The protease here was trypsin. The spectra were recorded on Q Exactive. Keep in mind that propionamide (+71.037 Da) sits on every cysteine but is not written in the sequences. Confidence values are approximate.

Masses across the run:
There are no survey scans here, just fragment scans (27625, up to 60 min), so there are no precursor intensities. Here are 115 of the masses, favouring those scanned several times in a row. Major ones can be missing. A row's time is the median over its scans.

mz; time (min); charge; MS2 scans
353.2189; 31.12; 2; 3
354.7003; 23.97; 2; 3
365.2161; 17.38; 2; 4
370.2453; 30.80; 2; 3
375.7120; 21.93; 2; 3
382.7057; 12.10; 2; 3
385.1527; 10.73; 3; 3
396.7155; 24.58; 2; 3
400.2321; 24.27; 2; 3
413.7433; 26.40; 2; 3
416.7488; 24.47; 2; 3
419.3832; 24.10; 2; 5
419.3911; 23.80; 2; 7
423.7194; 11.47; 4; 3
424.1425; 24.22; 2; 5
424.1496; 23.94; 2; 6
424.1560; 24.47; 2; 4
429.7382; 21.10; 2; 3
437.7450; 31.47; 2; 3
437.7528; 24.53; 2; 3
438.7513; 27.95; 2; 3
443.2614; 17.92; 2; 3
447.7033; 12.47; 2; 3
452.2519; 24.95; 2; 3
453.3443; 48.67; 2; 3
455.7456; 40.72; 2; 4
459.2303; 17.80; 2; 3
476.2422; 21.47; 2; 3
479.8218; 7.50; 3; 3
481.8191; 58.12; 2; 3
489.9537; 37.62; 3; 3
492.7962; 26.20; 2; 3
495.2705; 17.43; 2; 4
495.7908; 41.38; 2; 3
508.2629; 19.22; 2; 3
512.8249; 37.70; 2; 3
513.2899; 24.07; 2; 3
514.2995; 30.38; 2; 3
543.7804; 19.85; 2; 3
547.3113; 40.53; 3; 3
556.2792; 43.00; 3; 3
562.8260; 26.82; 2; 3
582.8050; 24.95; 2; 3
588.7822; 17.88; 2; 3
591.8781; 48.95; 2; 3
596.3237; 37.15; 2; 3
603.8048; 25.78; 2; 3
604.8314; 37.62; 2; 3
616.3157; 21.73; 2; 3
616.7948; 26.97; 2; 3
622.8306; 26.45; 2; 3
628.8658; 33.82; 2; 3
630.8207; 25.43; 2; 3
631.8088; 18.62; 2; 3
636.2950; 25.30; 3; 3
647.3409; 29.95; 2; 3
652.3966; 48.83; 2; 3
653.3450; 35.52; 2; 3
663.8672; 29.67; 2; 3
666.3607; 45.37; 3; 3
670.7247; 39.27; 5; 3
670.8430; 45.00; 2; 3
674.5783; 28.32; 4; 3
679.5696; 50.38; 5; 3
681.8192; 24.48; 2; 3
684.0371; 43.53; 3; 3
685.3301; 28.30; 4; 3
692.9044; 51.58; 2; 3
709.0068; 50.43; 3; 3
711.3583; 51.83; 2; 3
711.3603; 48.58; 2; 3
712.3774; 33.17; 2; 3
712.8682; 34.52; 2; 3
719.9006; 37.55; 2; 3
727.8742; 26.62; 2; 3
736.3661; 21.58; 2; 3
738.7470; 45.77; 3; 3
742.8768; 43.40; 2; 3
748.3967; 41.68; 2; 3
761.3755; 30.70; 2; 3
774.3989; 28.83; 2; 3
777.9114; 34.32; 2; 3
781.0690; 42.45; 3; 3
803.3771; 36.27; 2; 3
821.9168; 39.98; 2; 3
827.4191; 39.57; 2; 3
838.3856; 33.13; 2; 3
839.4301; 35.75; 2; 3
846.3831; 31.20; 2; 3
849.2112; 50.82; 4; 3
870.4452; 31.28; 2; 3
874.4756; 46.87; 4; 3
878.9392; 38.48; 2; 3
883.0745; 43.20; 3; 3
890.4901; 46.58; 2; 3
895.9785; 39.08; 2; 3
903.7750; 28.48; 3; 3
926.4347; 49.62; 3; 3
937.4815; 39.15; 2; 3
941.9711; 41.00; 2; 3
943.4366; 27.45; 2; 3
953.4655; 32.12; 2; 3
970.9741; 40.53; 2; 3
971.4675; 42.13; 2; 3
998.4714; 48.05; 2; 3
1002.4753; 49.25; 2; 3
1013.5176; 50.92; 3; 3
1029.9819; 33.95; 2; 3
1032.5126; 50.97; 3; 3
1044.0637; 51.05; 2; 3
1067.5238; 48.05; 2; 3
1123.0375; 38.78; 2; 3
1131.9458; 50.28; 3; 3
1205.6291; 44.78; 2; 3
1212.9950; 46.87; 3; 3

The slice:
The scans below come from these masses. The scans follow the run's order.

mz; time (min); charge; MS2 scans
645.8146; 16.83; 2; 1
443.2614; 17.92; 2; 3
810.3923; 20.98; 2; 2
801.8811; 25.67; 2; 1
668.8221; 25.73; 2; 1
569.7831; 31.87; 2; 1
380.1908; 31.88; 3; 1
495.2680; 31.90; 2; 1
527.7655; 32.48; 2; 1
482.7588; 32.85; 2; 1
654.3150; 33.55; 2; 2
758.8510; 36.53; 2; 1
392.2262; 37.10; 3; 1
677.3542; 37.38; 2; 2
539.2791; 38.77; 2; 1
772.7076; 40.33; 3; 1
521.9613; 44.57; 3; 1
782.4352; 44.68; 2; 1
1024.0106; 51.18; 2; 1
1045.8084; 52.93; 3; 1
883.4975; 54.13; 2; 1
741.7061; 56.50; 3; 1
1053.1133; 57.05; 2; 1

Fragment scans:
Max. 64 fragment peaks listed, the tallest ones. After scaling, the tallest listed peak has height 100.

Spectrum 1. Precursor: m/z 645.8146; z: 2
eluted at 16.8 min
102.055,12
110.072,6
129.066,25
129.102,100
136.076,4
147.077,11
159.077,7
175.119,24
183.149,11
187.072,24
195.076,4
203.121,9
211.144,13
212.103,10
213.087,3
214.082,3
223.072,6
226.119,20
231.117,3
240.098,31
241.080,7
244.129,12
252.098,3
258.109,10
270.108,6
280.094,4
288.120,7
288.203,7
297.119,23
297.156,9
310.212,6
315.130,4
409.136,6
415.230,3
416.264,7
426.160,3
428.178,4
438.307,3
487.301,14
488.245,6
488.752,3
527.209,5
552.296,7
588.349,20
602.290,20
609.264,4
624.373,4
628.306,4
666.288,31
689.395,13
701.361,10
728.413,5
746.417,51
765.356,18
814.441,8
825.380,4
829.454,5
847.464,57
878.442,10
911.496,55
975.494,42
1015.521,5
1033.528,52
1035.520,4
Peak identities: 175.12 -> y_1+; 288.20 -> y_2+; 416.26 -> y_3+; 487.30 -> y_4+; 588.35 -> y_5+; 689.40 -> y_6+; 746.42 -> y_7+; 847.46 -> y_8+; 488.75 -> y_9++; 1033.53 -> y_10+; 258.11 -> b_2+; 315.13 -> b_3+; 728.41 -> y_7-H2O+; 829.45 -> y_8-H2O+; 415.23 -> y_8-H2O++; 1015.52 -> y_10-H2O+; 240.10 -> b_2-H2O+; 241.08 -> b_2-NH3+; 297.12 -> b_3-H2O+; 426.16 -> b_4-H2O+; 527.21 -> b_5-H2O+; 102.06 -> a_1+; 270.11 -> internal GET-H2O; 288.12 -> internal GET
Top candidate: EQGETGTTAQIR
Reliability: probable, 90%
Runners-up: -
Likely also present: ADKPLVGTGM(+15.99)ER, charge 2, m/z 645.33; its peaks: 187.07 -> b_2+; 609.26 -> y_5+; 624.37 -> b_6+; 666.29 -> y_6+; 765.36 -> y_7+; 878.44 -> y_8+; 975.49 -> y_9+

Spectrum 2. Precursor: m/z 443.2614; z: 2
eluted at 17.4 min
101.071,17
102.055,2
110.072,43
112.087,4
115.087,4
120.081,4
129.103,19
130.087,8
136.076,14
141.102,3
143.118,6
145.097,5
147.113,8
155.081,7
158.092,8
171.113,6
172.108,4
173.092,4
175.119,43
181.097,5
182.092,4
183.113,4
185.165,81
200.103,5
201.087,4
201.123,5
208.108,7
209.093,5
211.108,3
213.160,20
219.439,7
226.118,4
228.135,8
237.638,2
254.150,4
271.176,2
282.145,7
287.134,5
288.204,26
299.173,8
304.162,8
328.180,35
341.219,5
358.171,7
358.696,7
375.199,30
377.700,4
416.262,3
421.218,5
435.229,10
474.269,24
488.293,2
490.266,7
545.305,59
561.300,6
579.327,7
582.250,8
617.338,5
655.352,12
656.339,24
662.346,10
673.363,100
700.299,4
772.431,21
Peak identities: 175.12 -> y_1+; 304.16 -> y_2+; 375.20 -> y_3+; 474.27 -> y_4+; 237.64 -> y_4++; 545.31 -> y_5+; 673.36 -> y_6+; 772.43 -> y_7+; 213.16 -> b_2+; 341.22 -> b_3+; 158.09 -> y_1-NH3+; 287.13 -> y_2-NH3+; 358.17 -> y_3-NH3+; 655.35 -> y_6-H2O+; 656.34 -> y_6-NH3+; 328.18 -> y_6-H2O++; 185.17 -> a_2+; 143.12 -> internal AV-CO; 171.11 -> internal AV; 172.11 -> internal QA-CO; 173.09 -> internal AE-CO; 200.10 -> internal QA; 201.09 -> internal AE; 228.14 -> internal VQ; 299.17 -> internal VQA; 101.07 -> immonium Q; 102.06 -> immonium E; 112.09 -> immonium R-NH3
Top candidate: IVQAVAER
Reliability: secure, 99%
Runners-up: -

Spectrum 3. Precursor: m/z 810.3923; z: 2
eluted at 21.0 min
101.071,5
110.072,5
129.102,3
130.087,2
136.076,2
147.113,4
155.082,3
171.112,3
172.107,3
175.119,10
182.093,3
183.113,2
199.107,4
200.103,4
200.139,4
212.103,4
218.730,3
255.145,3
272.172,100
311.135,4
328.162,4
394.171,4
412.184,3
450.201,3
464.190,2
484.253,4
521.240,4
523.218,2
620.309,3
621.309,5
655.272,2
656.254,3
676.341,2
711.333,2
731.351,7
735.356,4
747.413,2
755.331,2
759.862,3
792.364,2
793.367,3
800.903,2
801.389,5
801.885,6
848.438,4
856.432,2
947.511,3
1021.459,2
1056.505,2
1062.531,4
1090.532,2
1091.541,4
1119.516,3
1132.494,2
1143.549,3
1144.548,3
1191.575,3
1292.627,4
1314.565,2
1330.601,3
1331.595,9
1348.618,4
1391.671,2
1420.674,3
Peak identities: 175.12 -> y_1+; 272.17 -> y_2+; 484.25 -> y_4+; 621.31 -> y_5+; 735.36 -> y_6+; 848.44 -> y_7+; 947.51 -> y_8+; 1062.53 -> y_9+; 1191.58 -> y_10+; 1292.63 -> y_11+; 1420.67 -> y_12+; 200.10 -> b_2+; 328.16 -> b_3+; 1348.62 -> b_12+; 255.15 -> y_2-NH3+; 182.09 -> b_2-H2O+; 311.14 -> b_3-NH3+; 412.18 -> b_4-NH3+; 655.27 -> b_6-H2O+; 656.25 -> b_6-NH3+; 755.33 -> b_7-NH3+; 1119.52 -> b_10-NH3+; 1330.60 -> b_12-H2O+; 1331.60 -> b_12-NH3+; 101.07 -> a_1+; 172.11 -> a_2+; 801.39 -> precursor-H2O++; 801.89 -> precursor-NH3++; 464.19 -> internal NHPD; 110.07 -> immonium H
Top candidate: QAQTEDVLNHPDPR
Reliability: probable, 95%
Runners-up: -

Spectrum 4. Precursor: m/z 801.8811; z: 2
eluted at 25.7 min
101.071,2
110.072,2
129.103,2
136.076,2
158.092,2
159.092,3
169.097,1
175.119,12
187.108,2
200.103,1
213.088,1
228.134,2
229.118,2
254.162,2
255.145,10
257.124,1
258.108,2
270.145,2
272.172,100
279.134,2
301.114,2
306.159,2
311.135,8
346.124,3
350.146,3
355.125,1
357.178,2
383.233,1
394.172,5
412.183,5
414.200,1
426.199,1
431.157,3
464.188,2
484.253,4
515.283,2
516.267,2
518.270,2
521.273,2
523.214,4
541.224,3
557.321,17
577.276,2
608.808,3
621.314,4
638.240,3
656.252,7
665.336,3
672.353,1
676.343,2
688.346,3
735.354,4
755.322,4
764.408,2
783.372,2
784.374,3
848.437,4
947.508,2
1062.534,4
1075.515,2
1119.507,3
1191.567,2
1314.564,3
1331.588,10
Against scan 3, the neutral mass is about 17.02 Da lighter. Recurring here: that scan's y_2+, y_4+, y_5+, y_6+, y_7+, y_8+, y_9+ and y_10+. Shifted by that mass: scan 3's b_3+ to 311.14, b_12+ to 1331.59.
Peak identities: 175.12 -> y_1+; 272.17 -> y_2+; 484.25 -> y_4+; 621.31 -> y_5+; 735.35 -> y_6+; 848.44 -> y_7+; 947.51 -> y_8+; 1062.53 -> y_9+; 1191.57 -> y_10+; 311.14 -> b_3+; 412.18 -> b_4+; 541.22 -> b_5+; 656.25 -> b_6+; 755.32 -> b_7+; 1119.51 -> b_10+; 1331.59 -> b_12+; 158.09 -> y_1-NH3+; 254.16 -> y_2-H2O+; 255.15 -> y_2-NH3+; 394.17 -> b_4-H2O+; 523.21 -> b_5-H2O+; 638.24 -> b_6-H2O+; 1314.56 -> b_12-NH3+; 200.10 -> internal AQ; 213.09 -> internal PD; 228.13 -> internal LN; 346.12 -> internal TED; 350.15 -> internal HPD; 464.19 -> internal NHPD; 101.07 -> immonium Q; 110.07 -> immonium H
Top candidate: (-17.03)-QAQTEDVLNHPDPR
Reliability: secure, 99%
Runners-up: -

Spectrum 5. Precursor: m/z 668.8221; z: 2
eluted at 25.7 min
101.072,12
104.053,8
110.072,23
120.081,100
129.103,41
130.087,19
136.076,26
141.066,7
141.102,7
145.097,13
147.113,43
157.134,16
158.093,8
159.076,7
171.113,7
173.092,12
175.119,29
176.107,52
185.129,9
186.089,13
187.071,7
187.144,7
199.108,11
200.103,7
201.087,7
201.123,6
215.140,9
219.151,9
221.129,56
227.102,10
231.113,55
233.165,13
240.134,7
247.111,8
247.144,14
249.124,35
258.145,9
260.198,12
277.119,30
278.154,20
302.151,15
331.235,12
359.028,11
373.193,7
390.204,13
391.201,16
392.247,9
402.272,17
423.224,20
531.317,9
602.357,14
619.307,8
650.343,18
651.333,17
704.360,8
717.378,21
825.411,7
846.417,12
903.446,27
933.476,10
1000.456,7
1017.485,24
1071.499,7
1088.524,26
Peak identities: 147.11 -> y_1+; 260.20 -> y_2+; 331.24 -> y_3+; 402.27 -> y_4+; 531.32 -> y_5+; 602.36 -> y_6+; 717.38 -> y_7+; 846.42 -> y_8+; 903.45 -> y_9+; 1017.49 -> y_10+; 1088.52 -> y_11+; 249.12 -> b_2+; 129.10 -> y_1-H2O+; 130.09 -> y_1-NH3+; 1000.46 -> y_10-NH3+; 1071.50 -> y_11-NH3+; 231.11 -> b_2-H2O+; 302.15 -> b_3-H2O+; 221.13 -> a_2+; 145.10 -> internal TA-CO; 157.13 -> internal AL-CO; 158.09 -> internal AN-CO; 159.08 -> internal GE-CO; 173.09 -> internal TA; 185.13 -> internal AL; 186.09 -> internal AN; 187.07 -> internal GE; 201.09 -> internal AE; 120.08 -> immonium F
Top candidate: FTANGEDAEAALK
Reliability: secure, 99%
Runners-up: -

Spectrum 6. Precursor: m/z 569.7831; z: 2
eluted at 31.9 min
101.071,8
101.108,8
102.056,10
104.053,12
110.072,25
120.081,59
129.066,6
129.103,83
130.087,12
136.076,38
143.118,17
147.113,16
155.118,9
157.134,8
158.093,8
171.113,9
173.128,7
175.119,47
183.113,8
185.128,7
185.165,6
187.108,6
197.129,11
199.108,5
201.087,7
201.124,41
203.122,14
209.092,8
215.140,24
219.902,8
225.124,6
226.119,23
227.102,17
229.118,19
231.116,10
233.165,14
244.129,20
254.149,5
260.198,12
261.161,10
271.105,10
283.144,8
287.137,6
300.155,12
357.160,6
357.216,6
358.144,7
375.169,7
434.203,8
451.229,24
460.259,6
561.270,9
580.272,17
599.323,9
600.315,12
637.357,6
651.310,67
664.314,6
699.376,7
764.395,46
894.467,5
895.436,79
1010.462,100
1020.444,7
Peak identities: 175.12 -> y_1+; 451.23 -> y_3+; 580.27 -> y_4+; 651.31 -> y_5+; 764.40 -> y_6+; 895.44 -> y_7+; 1010.46 -> y_8+; 244.13 -> b_2+; 375.17 -> b_3+; 158.09 -> y_1-NH3+; 287.14 -> y_2-NH3+; 434.20 -> y_3-NH3+; 226.12 -> b_2-H2O+; 227.10 -> b_2-NH3+; 357.16 -> b_3-H2O+; 358.14 -> b_3-NH3+; 101.11 -> a_1+; 561.27 -> precursor-NH3++; 157.13 -> internal LA-CO; 185.13 -> internal LA; 201.09 -> internal AE; 102.06 -> immonium E; 104.05 -> immonium M; 120.08 -> immonium F
Top candidate: KDMLAEFER
Reliability: secure, 99%
Runners-up: -

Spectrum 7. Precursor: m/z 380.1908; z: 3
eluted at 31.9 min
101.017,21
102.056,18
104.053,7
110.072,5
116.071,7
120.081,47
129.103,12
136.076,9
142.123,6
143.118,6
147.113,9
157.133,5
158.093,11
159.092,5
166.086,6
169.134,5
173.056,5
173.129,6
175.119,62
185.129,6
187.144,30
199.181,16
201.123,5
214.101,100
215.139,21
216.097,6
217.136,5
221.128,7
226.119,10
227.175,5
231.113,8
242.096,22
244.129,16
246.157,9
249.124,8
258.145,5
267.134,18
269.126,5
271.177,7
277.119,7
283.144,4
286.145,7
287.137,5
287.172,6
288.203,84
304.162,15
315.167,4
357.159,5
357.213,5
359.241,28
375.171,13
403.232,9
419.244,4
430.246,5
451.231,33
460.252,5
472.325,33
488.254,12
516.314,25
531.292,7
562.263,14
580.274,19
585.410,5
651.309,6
Same neutral mass as scan 6, at another charge and at about the same time. The peaks in common include scan 6's b_2+, b_3+, y_1+, y_3+, y_4+ and y_5+.
Peak identities: 175.12 -> y_1+; 304.16 -> y_2+; 451.23 -> y_3+; 226.12 -> y_3++; 580.27 -> y_4+; 651.31 -> y_5+; 244.13 -> b_2+; 375.17 -> b_3+; 488.25 -> b_4+; 158.09 -> y_1-NH3+; 287.14 -> y_2-NH3+; 562.26 -> y_4-H2O+; 357.16 -> b_3-H2O+; 102.06 -> immonium E; 104.05 -> immonium M; 120.08 -> immonium F
Top candidate: KDMLAEFER
Reliability: secure, 99%
Runners-up: -

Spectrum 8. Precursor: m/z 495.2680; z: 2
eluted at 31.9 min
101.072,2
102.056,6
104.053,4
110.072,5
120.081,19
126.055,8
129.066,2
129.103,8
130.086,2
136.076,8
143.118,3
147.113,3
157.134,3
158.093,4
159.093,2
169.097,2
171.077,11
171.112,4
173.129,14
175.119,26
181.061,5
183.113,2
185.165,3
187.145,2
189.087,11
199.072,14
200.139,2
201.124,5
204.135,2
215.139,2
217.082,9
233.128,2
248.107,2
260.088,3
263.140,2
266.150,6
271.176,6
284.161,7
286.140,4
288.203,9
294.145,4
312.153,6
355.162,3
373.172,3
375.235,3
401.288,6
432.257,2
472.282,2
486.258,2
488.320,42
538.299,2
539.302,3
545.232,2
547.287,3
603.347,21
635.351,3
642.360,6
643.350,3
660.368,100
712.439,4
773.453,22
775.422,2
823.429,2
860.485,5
Peak identities: 175.12 -> y_1+; 288.20 -> y_2+; 401.29 -> y_3+; 488.32 -> y_4+; 603.35 -> y_5+; 660.37 -> y_6+; 773.45 -> y_7+; 860.49 -> y_8+; 217.08 -> b_2+; 158.09 -> y_1-NH3+; 271.18 -> y_2-NH3+; 642.36 -> y_6-H2O+; 199.07 -> b_2-H2O+; 312.15 -> b_3-H2O+; 102.06 -> a_1+; 189.09 -> a_2+; 486.26 -> precursor-H2O++; 143.12 -> internal IG-CO; 171.11 -> internal IG; 173.13 -> internal SI-CO; 183.11 -> internal SI-H2O; 201.12 -> internal SI; 260.09 -> internal GDS; 286.14 -> internal IGD; 373.17 -> internal SIGD
Top candidate: ESIGDSLLR
Reliability: secure, 99%
Runners-up: -

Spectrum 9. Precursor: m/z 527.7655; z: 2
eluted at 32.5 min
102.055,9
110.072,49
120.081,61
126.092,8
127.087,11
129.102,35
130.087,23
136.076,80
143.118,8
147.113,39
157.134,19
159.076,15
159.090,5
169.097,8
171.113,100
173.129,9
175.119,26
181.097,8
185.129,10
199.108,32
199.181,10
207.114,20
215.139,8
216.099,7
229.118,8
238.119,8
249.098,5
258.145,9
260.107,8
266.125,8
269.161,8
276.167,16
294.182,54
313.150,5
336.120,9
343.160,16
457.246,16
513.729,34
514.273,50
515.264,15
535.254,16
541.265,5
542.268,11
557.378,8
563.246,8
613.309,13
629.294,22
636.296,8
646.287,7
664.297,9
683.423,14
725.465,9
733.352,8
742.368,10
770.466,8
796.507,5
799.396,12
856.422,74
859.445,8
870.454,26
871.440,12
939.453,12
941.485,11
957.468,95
Peak identities: 147.11 -> y_1+; 294.18 -> y_2+; 457.25 -> y_3+; 514.27 -> y_4+; 629.29 -> y_5+; 799.40 -> y_7+; 856.42 -> y_8+; 957.47 -> y_9+; 199.11 -> b_2+; 313.15 -> b_4+; 541.27 -> b_6+; 129.10 -> y_1-H2O+; 130.09 -> y_1-NH3+; 939.45 -> y_9-H2O+; 181.10 -> b_2-H2O+; 238.12 -> b_3-H2O+; 171.11 -> a_2+; 159.08 -> internal TG; 216.10 -> internal TGG; 229.12 -> internal LD; 336.12 -> internal DGY; 343.16 -> internal GGLD; 120.08 -> immonium F; 136.08 -> immonium Y
Top candidate: PTGGLDGYFK
Reliability: secure, 99%
Runners-up: -

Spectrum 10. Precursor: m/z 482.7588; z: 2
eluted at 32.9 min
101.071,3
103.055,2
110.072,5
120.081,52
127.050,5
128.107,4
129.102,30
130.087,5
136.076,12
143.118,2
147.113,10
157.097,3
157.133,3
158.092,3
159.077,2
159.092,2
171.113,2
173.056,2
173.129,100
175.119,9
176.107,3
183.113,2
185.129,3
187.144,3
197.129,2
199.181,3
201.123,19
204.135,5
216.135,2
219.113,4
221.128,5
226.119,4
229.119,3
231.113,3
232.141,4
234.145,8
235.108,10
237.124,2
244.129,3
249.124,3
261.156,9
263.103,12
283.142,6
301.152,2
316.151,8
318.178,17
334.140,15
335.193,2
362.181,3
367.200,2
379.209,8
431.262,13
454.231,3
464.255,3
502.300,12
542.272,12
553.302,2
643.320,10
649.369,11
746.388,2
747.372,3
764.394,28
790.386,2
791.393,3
Peak identities: 147.11 -> y_1+; 261.16 -> y_2+; 318.18 -> y_3+; 431.26 -> y_4+; 216.14 -> y_4++; 502.30 -> y_5+; 649.37 -> y_6+; 764.39 -> y_7+; 201.12 -> b_2+; 316.15 -> b_3+; 129.10 -> y_1-H2O+; 130.09 -> y_1-NH3+; 244.13 -> y_2-NH3+; 301.15 -> y_3-NH3+; 746.39 -> y_7-H2O+; 747.37 -> y_7-NH3+; 183.11 -> b_2-H2O+; 173.13 -> a_2+; 143.12 -> internal LG-CO; 157.13 -> internal AL-CO; 171.11 -> internal LG; 185.13 -> internal AL; 219.11 -> internal FA; 229.12 -> internal LD; 235.11 -> internal DF-CO; 263.10 -> internal DF; 334.14 -> internal DFA; 120.08 -> immonium F
Top candidate: SLDFALGNK
Reliability: secure, 99%
Runners-up: -
Likely also present: GDFTYFGR, charge 2, m/z 481.72; its peaks: 173.06 -> b_2+; 175.12 -> y_1+; 232.14 -> y_2+; 379.21 -> y_3+; 542.27 -> y_4+; 643.32 -> y_5+; 790.39 -> y_6+

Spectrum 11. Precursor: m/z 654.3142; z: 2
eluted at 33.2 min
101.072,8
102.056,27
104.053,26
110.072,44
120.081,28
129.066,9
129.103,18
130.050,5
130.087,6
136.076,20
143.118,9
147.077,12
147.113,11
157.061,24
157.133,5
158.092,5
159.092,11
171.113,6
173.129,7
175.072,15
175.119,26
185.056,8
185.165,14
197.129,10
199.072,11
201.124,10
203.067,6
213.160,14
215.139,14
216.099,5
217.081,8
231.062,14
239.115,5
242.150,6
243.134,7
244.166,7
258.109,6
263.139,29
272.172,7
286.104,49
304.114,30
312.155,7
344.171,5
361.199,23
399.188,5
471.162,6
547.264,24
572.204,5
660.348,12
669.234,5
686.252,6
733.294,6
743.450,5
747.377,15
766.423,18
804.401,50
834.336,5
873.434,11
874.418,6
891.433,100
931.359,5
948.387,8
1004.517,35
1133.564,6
Peak identities: 175.12 -> y_1+; 361.20 -> y_2+; 547.26 -> y_4+; 660.35 -> y_5+; 747.38 -> y_6+; 804.40 -> y_7+; 891.43 -> y_8+; 1004.52 -> y_9+; 1133.56 -> y_10+; 175.07 -> b_2+; 304.11 -> b_3+; 158.09 -> y_1-NH3+; 344.17 -> y_2-NH3+; 157.06 -> b_2-H2O+; 286.10 -> b_3-H2O+; 399.19 -> b_4-H2O+; 147.08 -> a_2+; 143.12 -> internal IG-CO; 171.11 -> internal IG; 173.13 -> internal LS-CO; 199.07 -> internal SE-H2O; 201.12 -> internal LS; 215.14 -> internal EL-CO; 217.08 -> internal SE; 243.13 -> internal EL; 102.06 -> immonium E; 159.09 -> immonium W
Top candidate: SSELSGSIGEWR
Reliability: secure, 99%
Runners-up: -

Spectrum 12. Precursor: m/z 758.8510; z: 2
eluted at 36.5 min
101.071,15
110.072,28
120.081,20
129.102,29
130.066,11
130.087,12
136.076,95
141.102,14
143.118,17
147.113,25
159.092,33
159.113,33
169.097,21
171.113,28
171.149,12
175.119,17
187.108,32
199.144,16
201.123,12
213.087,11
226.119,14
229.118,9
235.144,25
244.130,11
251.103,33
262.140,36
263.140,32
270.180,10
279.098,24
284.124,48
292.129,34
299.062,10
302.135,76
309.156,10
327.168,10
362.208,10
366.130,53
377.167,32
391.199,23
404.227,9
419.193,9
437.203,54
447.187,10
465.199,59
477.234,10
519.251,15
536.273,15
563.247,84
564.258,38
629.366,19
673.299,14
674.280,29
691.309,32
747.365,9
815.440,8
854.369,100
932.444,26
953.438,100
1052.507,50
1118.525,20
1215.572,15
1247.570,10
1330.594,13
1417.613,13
Peak identities: 147.11 -> y_1+; 262.14 -> y_2+; 377.17 -> y_3+; 563.25 -> y_4+; 691.31 -> y_5+; 854.37 -> y_6+; 953.44 -> y_7+; 1052.51 -> y_8+; 1215.57 -> y_9+; 1330.59 -> y_10+; 187.11 -> b_2+; 302.14 -> b_3+; 465.20 -> b_4+; 129.10 -> y_1-H2O+; 130.09 -> y_1-NH3+; 244.13 -> y_2-H2O+; 673.30 -> y_5-H2O+; 674.28 -> y_5-NH3+; 169.10 -> b_2-H2O+; 284.12 -> b_3-H2O+; 447.19 -> b_4-H2O+; 159.11 -> a_2+; 437.20 -> a_4+; 171.15 -> internal VV-CO; 199.14 -> internal VV; 235.14 -> internal YV-CO; 251.10 -> internal DY-CO; 263.14 -> internal YV; 279.10 -> internal DY; 292.13 -> internal YQ; 362.21 -> internal YVV; 366.13 -> internal SDY; 391.20 -> internal VYQ; 477.23 -> internal DYVV; 101.07 -> immonium Q; 136.08 -> immonium Y; 159.09 -> immonium W
Top candidate: VSDYVVYQWDDK
Reliability: secure, 99%
Runners-up: -

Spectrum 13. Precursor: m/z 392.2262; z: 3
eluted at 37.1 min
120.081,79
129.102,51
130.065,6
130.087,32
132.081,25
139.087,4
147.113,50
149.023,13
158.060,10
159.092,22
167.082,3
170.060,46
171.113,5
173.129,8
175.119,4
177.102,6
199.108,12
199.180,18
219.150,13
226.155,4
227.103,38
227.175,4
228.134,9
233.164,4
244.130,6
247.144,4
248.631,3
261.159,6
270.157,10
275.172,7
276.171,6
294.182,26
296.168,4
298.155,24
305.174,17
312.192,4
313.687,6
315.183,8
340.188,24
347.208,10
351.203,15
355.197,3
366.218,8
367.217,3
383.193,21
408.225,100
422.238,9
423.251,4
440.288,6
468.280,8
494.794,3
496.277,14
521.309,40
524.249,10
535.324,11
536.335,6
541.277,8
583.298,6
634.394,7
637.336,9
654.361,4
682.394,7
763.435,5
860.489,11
Peak identities: 147.11 -> y_1+; 294.18 -> y_2+; 351.20 -> y_3+; 408.23 -> y_4+; 521.31 -> y_5+; 261.16 -> y_5++; 634.39 -> y_6+; 763.44 -> y_7+; 860.49 -> y_8+; 494.79 -> y_9++; 315.18 -> b_2+; 541.28 -> b_4+; 654.36 -> b_5+; 129.10 -> y_1-H2O+; 130.09 -> y_1-NH3+; 276.17 -> y_2-H2O+; 422.24 -> y_8-NH3++; 298.16 -> b_2-NH3+; 524.25 -> b_4-NH3+; 637.34 -> b_5-NH3+; 171.11 -> internal LG; 199.11 -> internal PE-CO; 199.18 -> internal IL-CO; 226.16 -> internal KP; 227.10 -> internal PE; 227.18 -> internal IL; 228.13 -> internal LGG; 340.19 -> internal PEI; 355.20 -> internal KPE; 468.28 -> internal KPEI; 120.08 -> immonium F; 159.09 -> immonium W
Top candidate: WKPEILGGFK
Reliability: secure, 99%
Runners-up: -

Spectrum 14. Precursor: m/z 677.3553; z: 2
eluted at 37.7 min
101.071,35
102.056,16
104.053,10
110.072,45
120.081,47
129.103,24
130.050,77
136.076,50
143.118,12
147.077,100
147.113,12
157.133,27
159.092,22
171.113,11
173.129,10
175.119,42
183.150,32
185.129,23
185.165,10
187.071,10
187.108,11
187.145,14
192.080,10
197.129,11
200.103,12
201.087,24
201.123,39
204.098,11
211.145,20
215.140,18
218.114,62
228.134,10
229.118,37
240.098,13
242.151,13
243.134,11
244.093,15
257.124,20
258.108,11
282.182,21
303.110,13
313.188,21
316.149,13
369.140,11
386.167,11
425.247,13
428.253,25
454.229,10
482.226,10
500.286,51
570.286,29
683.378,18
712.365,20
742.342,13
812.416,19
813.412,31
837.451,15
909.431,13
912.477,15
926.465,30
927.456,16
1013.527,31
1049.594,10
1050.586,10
Peak identities: 147.08 -> y_1+; 218.11 -> y_2+; 428.25 -> y_4+; 185.13 -> b_2+; 313.19 -> b_3+; 570.29 -> b_5+; 683.38 -> b_6+; 812.42 -> b_7+; 926.47 -> b_8+; 130.05 -> y_1-NH3+; 200.10 -> y_2-H2O+; 201.09 -> y_2-NH3+; 909.43 -> b_8-NH3+; 157.13 -> a_2+; 282.18 -> internal PLA; 386.17 -> internal QQE; 454.23 -> internal IENP; 101.07 -> immonium Q; 102.06 -> immonium E
Top candidate: AIQQEIENPLAQ
Reliability: secure, 99%
Runners-up: -

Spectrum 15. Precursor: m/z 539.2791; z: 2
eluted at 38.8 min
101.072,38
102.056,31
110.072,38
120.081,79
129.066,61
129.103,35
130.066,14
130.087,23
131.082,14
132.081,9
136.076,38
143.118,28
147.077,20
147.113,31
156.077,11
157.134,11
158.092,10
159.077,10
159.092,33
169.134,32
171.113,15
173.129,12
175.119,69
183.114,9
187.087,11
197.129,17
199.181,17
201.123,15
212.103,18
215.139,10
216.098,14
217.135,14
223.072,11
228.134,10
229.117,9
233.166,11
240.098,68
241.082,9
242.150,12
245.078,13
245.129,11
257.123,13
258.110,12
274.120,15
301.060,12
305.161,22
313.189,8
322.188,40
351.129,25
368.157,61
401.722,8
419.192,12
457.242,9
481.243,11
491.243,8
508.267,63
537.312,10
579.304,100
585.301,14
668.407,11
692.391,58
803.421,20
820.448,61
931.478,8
Peak identities: 175.12 -> y_1+; 322.19 -> y_2+; 508.27 -> y_3+; 579.30 -> y_4+; 692.39 -> y_5+; 820.45 -> y_6+; 258.11 -> b_2+; 158.09 -> y_1-NH3+; 305.16 -> y_2-NH3+; 491.24 -> y_3-NH3+; 803.42 -> y_6-NH3+; 931.48 -> y_7-NH3+; 240.10 -> b_2-H2O+; 241.08 -> b_2-NH3+; 368.16 -> b_3-H2O+; 481.24 -> b_4-H2O+; 102.06 -> a_1+; 242.15 -> internal QL; 257.12 -> internal QQ; 313.19 -> internal QLA; 101.07 -> immonium Q; 120.08 -> immonium F; 159.09 -> immonium W
Top candidate: EQQLAWFR
Reliability: secure, 99%
Runners-up: -

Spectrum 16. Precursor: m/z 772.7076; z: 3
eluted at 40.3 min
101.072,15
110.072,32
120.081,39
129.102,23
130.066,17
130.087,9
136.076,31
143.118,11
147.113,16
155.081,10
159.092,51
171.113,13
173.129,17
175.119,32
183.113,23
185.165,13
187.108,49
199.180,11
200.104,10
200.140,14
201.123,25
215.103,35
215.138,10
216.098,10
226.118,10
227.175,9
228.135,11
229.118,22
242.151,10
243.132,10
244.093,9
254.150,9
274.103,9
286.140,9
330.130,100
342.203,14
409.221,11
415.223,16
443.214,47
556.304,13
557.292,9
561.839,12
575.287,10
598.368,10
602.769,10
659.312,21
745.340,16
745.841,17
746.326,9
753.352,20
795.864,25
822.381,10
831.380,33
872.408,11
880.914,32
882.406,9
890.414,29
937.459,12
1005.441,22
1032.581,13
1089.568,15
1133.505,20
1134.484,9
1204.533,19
Peak identities: 175.12 -> y_1+; 409.22 -> y_3+; 753.35 -> y_6+; 890.41 -> y_7+; 1005.44 -> y_8+; 1133.51 -> y_9+; 1204.53 -> y_10+; 602.77 -> y_10++; 659.31 -> y_11++; 745.34 -> y_13++; 795.86 -> y_14++; 831.38 -> y_15++; 880.91 -> y_16++; 937.46 -> y_17++; 215.10 -> b_2+; 330.13 -> b_3+; 443.21 -> b_4+; 556.30 -> b_5+; 872.41 -> y_7-H2O+; 822.38 -> y_15-H2O++; 187.11 -> a_2+; 143.12 -> internal VA-CO; 171.11 -> internal VA; 199.18 -> internal LI-CO; 200.10 -> internal AQ; 201.12 -> internal DL-CO; 216.10 -> internal SQ; 227.18 -> internal LI; 229.12 -> internal DL; 244.09 -> internal QD; 274.10 -> internal TGD; 286.14 -> internal GDL; 342.20 -> internal DLI; 101.07 -> immonium Q; 110.07 -> immonium H; 136.08 -> immonium Y; 745.84 -> y_13++ iso1
Top candidate: DVDLIVATGDLAQDHSQEAYR
Reliability: secure, 99%
Runners-up: -

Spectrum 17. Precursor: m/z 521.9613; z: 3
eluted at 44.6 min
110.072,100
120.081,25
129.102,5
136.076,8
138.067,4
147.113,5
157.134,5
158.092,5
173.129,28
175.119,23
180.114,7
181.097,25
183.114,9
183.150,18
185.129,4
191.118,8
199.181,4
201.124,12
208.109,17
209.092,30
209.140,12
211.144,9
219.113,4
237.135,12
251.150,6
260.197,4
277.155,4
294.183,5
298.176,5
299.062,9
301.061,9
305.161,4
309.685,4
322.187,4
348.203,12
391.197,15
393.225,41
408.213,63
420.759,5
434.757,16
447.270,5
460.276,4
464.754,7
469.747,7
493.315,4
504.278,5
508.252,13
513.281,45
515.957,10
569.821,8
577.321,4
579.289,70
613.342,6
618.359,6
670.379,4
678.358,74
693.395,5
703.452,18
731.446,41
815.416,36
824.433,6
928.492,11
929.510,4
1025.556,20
Peak identities: 175.12 -> y_1+; 322.19 -> y_2+; 393.23 -> y_3+; 508.25 -> y_4+; 579.29 -> y_5+; 678.36 -> y_6+; 815.42 -> y_7+; 408.21 -> y_7++; 928.49 -> y_8+; 464.75 -> y_8++; 1025.56 -> y_9+; 513.28 -> y_9++; 569.82 -> y_10++; 613.34 -> y_11++; 158.09 -> y_1-NH3+; 305.16 -> y_2-NH3+; 504.28 -> y_9-H2O++; 208.11 -> b_2-H2O+; 209.09 -> b_2-NH3+; 618.36 -> b_6-H2O+; 731.45 -> b_7-H2O+; 434.76 -> b_8-H2O++; 577.32 -> b_11-H2O++; 515.96 -> precursor-H2O+++; 173.13 -> internal LS-CO; 183.11 -> internal LS-H2O; 183.15 -> internal PL-CO; 191.12 -> internal AF-CO; 201.12 -> internal LS; 209.14 -> internal HV-CO; 211.14 -> internal PL; 219.11 -> internal AF; 237.14 -> internal HV; 251.15 -> internal LH; 298.18 -> internal PLS; 348.20 -> internal PLH; 447.27 -> internal PLHV; 110.07 -> immonium H; 120.08 -> immonium F
Top candidate: QPLSLPLHVADAFR
Reliability: secure, 99%
Runners-up: -

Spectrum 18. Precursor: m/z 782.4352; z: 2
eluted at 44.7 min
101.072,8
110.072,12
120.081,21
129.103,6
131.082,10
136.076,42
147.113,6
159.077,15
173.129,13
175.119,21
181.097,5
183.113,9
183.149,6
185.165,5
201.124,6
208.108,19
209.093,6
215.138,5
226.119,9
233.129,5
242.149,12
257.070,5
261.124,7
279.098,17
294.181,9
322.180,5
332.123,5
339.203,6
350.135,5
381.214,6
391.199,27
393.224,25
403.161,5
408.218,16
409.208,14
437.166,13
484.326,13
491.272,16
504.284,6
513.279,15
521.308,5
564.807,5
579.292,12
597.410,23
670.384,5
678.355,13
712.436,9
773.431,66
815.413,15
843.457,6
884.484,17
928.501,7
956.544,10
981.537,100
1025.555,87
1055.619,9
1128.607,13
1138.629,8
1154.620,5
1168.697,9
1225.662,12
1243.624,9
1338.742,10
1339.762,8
The same neutral mass as scan 17, at another charge and at about the same time. Recurring here: that scan's y_3+, y_5+, y_6+, y_7+, y_7++, y_8+, y_9+ and y_9++.
Peak identities: 175.12 -> y_1+; 393.22 -> y_3+; 579.29 -> y_5+; 678.36 -> y_6+; 815.41 -> y_7+; 408.22 -> y_7++; 928.50 -> y_8+; 1025.56 -> y_9+; 513.28 -> y_9++; 1138.63 -> y_10+; 1225.66 -> y_11+; 1338.74 -> y_12+; 226.12 -> b_2+; 339.20 -> b_3+; 208.11 -> b_2-H2O+; 209.09 -> b_2-NH3+; 322.18 -> b_3-NH3+; 409.21 -> b_4-NH3+; 521.31 -> b_5-H2O+; 1154.62 -> b_11-NH3+; 101.07 -> a_1+; 773.43 -> precursor-H2O++; 173.13 -> internal LS-CO; 183.11 -> internal LS-H2O; 201.12 -> internal LS; 110.07 -> immonium H; 120.08 -> immonium F
Top candidate: QPLSLPLHVADAFR
Reliability: secure, 99%
Runners-up: -

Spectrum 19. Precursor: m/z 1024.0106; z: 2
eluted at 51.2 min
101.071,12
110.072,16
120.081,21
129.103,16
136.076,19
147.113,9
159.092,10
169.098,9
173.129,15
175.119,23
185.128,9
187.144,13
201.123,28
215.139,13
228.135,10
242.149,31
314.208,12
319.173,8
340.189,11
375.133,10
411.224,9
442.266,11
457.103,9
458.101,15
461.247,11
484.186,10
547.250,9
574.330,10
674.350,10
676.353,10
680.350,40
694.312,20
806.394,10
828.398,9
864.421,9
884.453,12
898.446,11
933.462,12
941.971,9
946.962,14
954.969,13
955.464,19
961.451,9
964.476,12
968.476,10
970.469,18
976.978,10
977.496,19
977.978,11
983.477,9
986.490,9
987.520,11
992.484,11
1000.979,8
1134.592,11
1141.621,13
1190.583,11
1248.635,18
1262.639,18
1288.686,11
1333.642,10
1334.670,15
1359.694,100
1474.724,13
Peak identities: 175.12 -> y_1+; 547.25 -> y_5+; 694.31 -> y_6+; 864.42 -> y_8+; 977.50 -> y_9+; 1262.64 -> y_12+; 1359.69 -> y_13+; 680.35 -> y_13++; 1474.72 -> y_14+; 201.12 -> b_2+; 314.21 -> b_3+; 442.27 -> b_4+; 173.13 -> a_2+; 375.13 -> internal QMD; 101.07 -> immonium Q; 120.08 -> immonium F
Top candidate: SLLQMDPPSTLAVFGGEER
Reliability: secure, 99%
Runners-up: -

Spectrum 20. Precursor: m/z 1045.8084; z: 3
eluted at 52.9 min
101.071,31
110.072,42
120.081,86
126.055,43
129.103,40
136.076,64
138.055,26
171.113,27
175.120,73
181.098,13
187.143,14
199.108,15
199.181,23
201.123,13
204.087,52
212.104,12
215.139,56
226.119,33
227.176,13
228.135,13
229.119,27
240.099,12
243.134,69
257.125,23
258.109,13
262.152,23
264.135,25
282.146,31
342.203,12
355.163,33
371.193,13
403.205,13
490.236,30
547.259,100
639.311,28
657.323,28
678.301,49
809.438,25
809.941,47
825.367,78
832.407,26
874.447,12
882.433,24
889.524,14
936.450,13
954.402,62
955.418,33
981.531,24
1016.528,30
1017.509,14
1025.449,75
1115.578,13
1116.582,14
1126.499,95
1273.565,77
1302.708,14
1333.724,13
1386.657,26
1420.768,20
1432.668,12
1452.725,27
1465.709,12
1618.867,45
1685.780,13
Peak identities: 175.12 -> y_1+; 403.21 -> y_3+; 490.24 -> y_4+; 547.26 -> y_5+; 678.30 -> y_6+; 825.37 -> y_7+; 954.40 -> y_8+; 1025.45 -> y_9+; 1126.50 -> y_10+; 1273.57 -> y_11+; 1386.66 -> y_12+; 1685.78 -> y_15+; 243.13 -> b_2+; 371.19 -> b_3+; 657.32 -> b_6+; 882.43 -> b_8+; 639.31 -> b_6-H2O+; 215.14 -> a_2+; 171.11 -> internal TP-CO; 181.10 -> internal TP-H2O; 199.11 -> internal TP; 226.12 -> internal PQ; 240.10 -> internal EQ-H2O; 257.13 -> internal QQ; 258.11 -> internal EQ; 355.16 -> internal PQE; 101.07 -> immonium Q; 120.08 -> immonium F; 136.08 -> immonium Y
Top candidate: IEQQGTPQEMYGSPTTLFTAEFMGSNNR at M+1
Reliability: favoured, 80%
Runners-up: IEQQGTPQ(+0.98)EMYGSPTTLFTAEFMGSNNR - outside chance, 20%

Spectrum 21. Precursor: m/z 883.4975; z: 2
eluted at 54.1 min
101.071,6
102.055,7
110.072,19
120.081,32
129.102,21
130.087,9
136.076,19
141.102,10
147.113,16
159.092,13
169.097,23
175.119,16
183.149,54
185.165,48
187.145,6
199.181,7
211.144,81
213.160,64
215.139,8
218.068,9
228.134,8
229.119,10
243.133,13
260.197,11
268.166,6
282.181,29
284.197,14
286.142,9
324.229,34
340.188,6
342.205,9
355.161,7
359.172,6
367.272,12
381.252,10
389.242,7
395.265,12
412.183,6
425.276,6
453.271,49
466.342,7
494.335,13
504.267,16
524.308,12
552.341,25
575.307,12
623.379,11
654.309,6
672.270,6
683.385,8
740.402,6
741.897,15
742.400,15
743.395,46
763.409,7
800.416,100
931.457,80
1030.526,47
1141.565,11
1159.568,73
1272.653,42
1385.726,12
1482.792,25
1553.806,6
Peak identities: 147.11 -> y_1+; 260.20 -> y_2+; 389.24 -> y_3+; 504.27 -> y_4+; 575.31 -> y_5+; 743.40 -> y_7+; 800.42 -> y_8+; 931.46 -> y_9+; 1030.53 -> y_10+; 1159.57 -> y_11+; 1272.65 -> y_12+; 1385.73 -> y_13+; 1482.79 -> y_14+; 741.90 -> y_14++; 213.16 -> b_2+; 284.20 -> b_3+; 381.25 -> b_4+; 494.34 -> b_5+; 129.10 -> y_1-H2O+; 130.09 -> y_1-NH3+; 1141.57 -> y_11-H2O+; 185.17 -> a_2+; 466.34 -> a_5+; 141.10 -> internal AP-CO; 169.10 -> internal AP; 183.15 -> internal PL-CO; 211.14 -> internal PL; 215.14 -> internal IE-CO; 229.12 -> internal EV; 243.13 -> internal IE; 268.17 -> internal VAP; 282.18 -> internal APL; 324.23 -> internal PLI; 342.21 -> internal IEV; 355.16 -> internal PAAD; 395.27 -> internal APLI; 453.27 -> internal PLIE; 552.34 -> internal PLIEV; 683.39 -> internal PLIEVM; 102.06 -> immonium E; 742.40 -> y_14++ iso1
Top candidate: LVAPLIEVMGPAADELK
Reliability: secure, 99%
Runners-up: -

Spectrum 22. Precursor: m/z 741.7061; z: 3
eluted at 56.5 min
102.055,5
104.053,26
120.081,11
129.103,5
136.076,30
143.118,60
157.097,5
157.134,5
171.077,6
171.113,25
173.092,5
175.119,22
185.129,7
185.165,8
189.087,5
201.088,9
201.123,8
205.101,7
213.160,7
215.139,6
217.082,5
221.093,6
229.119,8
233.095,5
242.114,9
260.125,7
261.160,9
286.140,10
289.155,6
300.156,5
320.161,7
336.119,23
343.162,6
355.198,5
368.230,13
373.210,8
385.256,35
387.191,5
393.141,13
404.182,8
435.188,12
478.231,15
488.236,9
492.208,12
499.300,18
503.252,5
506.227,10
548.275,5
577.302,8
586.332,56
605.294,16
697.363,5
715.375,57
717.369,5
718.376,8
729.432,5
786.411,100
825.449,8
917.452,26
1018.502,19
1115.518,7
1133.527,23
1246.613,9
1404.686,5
Peak identities: 175.12 -> y_1+; 385.26 -> y_3+; 499.30 -> y_4+; 586.33 -> y_5+; 715.38 -> y_6+; 786.41 -> y_7+; 917.45 -> y_8+; 1018.50 -> y_9+; 1133.53 -> y_10+; 1246.61 -> y_11+; 1404.69 -> y_13+; 171.11 -> b_2+; 286.14 -> b_3+; 343.16 -> b_4+; 506.23 -> b_5+; 605.29 -> b_6+; 718.38 -> b_7+; 368.23 -> y_3-NH3+; 697.36 -> y_6-H2O+; 1115.52 -> y_10-H2O+; 143.12 -> a_2+; 478.23 -> a_5+; 577.30 -> a_6+; 157.13 -> internal AL-CO; 171.08 -> internal TS-H2O; 173.09 -> internal AE-CO; 185.13 -> internal AL; 185.17 -> internal VI-CO; 189.09 -> internal TS; 201.09 -> internal AE; 201.12 -> internal ID-CO; 205.10 -> internal TM-CO; 213.16 -> internal VI; 215.14 -> internal IT; 217.08 -> internal DT; 221.09 -> internal GY; 229.12 -> internal ID; 233.10 -> internal TM; 242.11 -> internal TSA-H2O; 260.13 -> internal TSA; 300.16 -> internal ALD; 320.16 -> internal GYV; 336.12 -> internal DGY; 373.21 -> internal ITSA; 387.19 -> internal SALD; 435.19 -> internal DGYV; 102.06 -> immonium E; 104.05 -> immonium M; 136.08 -> immonium Y
Top candidate: GIDGYVITSALDTMAESNPLR
Reliability: secure, 99%
Runners-up: -

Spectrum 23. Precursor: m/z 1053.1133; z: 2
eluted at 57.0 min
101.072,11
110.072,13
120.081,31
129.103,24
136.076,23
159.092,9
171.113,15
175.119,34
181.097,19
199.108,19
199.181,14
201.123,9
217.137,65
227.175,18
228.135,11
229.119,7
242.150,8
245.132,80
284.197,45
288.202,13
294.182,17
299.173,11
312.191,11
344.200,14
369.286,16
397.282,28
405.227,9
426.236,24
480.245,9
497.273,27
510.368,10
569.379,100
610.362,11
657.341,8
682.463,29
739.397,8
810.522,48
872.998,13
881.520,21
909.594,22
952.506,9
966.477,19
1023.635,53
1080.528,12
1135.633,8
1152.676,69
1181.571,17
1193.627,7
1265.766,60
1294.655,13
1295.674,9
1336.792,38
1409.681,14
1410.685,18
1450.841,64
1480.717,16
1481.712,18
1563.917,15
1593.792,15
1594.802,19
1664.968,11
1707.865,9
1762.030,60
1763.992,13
Peak identities: 175.12 -> y_1+; 288.20 -> y_2+; 569.38 -> y_5+; 682.46 -> y_6+; 810.52 -> y_7+; 909.59 -> y_8+; 1023.64 -> y_9+; 1152.68 -> y_10+; 1265.77 -> y_11+; 1336.79 -> y_12+; 1450.84 -> y_13+; 1563.92 -> y_14+; 1664.97 -> y_15+; 1762.03 -> y_16+; 881.52 -> y_16++; 245.13 -> b_2+; 344.20 -> b_3+; 873.00 -> y_16-NH3++; 217.14 -> a_2+; 171.11 -> internal PT-CO; 181.10 -> internal PT-H2O; 199.11 -> internal PT; 199.18 -> internal LL-CO; 227.18 -> internal LL; 228.14 -> internal LN; 242.15 -> internal QL; 294.18 -> internal PTL-H2O; 299.17 -> internal LNA; 312.19 -> internal PTL; 426.24 -> internal PTLN; 497.27 -> internal PTLNA; 101.07 -> immonium Q
Top candidate: MLVPTLNALENVQLPALLR
Reliability: secure, 99%
Runners-up: -

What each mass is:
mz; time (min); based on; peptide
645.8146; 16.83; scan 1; EQGETGTTAQIR
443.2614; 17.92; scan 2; IVQAVAER
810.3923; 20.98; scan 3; QAQTEDVLNHPDPR
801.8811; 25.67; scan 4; (-17.03)-QAQTEDVLNHPDPR
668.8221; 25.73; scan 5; FTANGEDAEAALK
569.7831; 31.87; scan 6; KDMLAEFER
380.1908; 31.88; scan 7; KDMLAEFER
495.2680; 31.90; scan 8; ESIGDSLLR
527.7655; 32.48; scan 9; PTGGLDGYFK
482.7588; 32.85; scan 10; SLDFALGNK
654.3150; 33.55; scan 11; SSELSGSIGEWR
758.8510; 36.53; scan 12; VSDYVVYQWDDK
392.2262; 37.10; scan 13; WKPEILGGFK
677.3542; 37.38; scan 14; AIQQEIENPLAQ
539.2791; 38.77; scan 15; EQQLAWFR
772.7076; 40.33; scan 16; DVDLIVATGDLAQDHSQEAYR
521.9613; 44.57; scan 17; QPLSLPLHVADAFR
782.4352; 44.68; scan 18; QPLSLPLHVADAFR
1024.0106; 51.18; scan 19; SLLQMDPPSTLAVFGGEER
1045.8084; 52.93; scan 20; IEQQGTPQEMYGSPTTLFTAEFMGSNNR at M+1 (uncertain)
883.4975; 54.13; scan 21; LVAPLIEVMGPAADELK
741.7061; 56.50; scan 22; GIDGYVITSALDTMAESNPLR
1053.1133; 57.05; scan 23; MLVPTLNALENVQLPALLR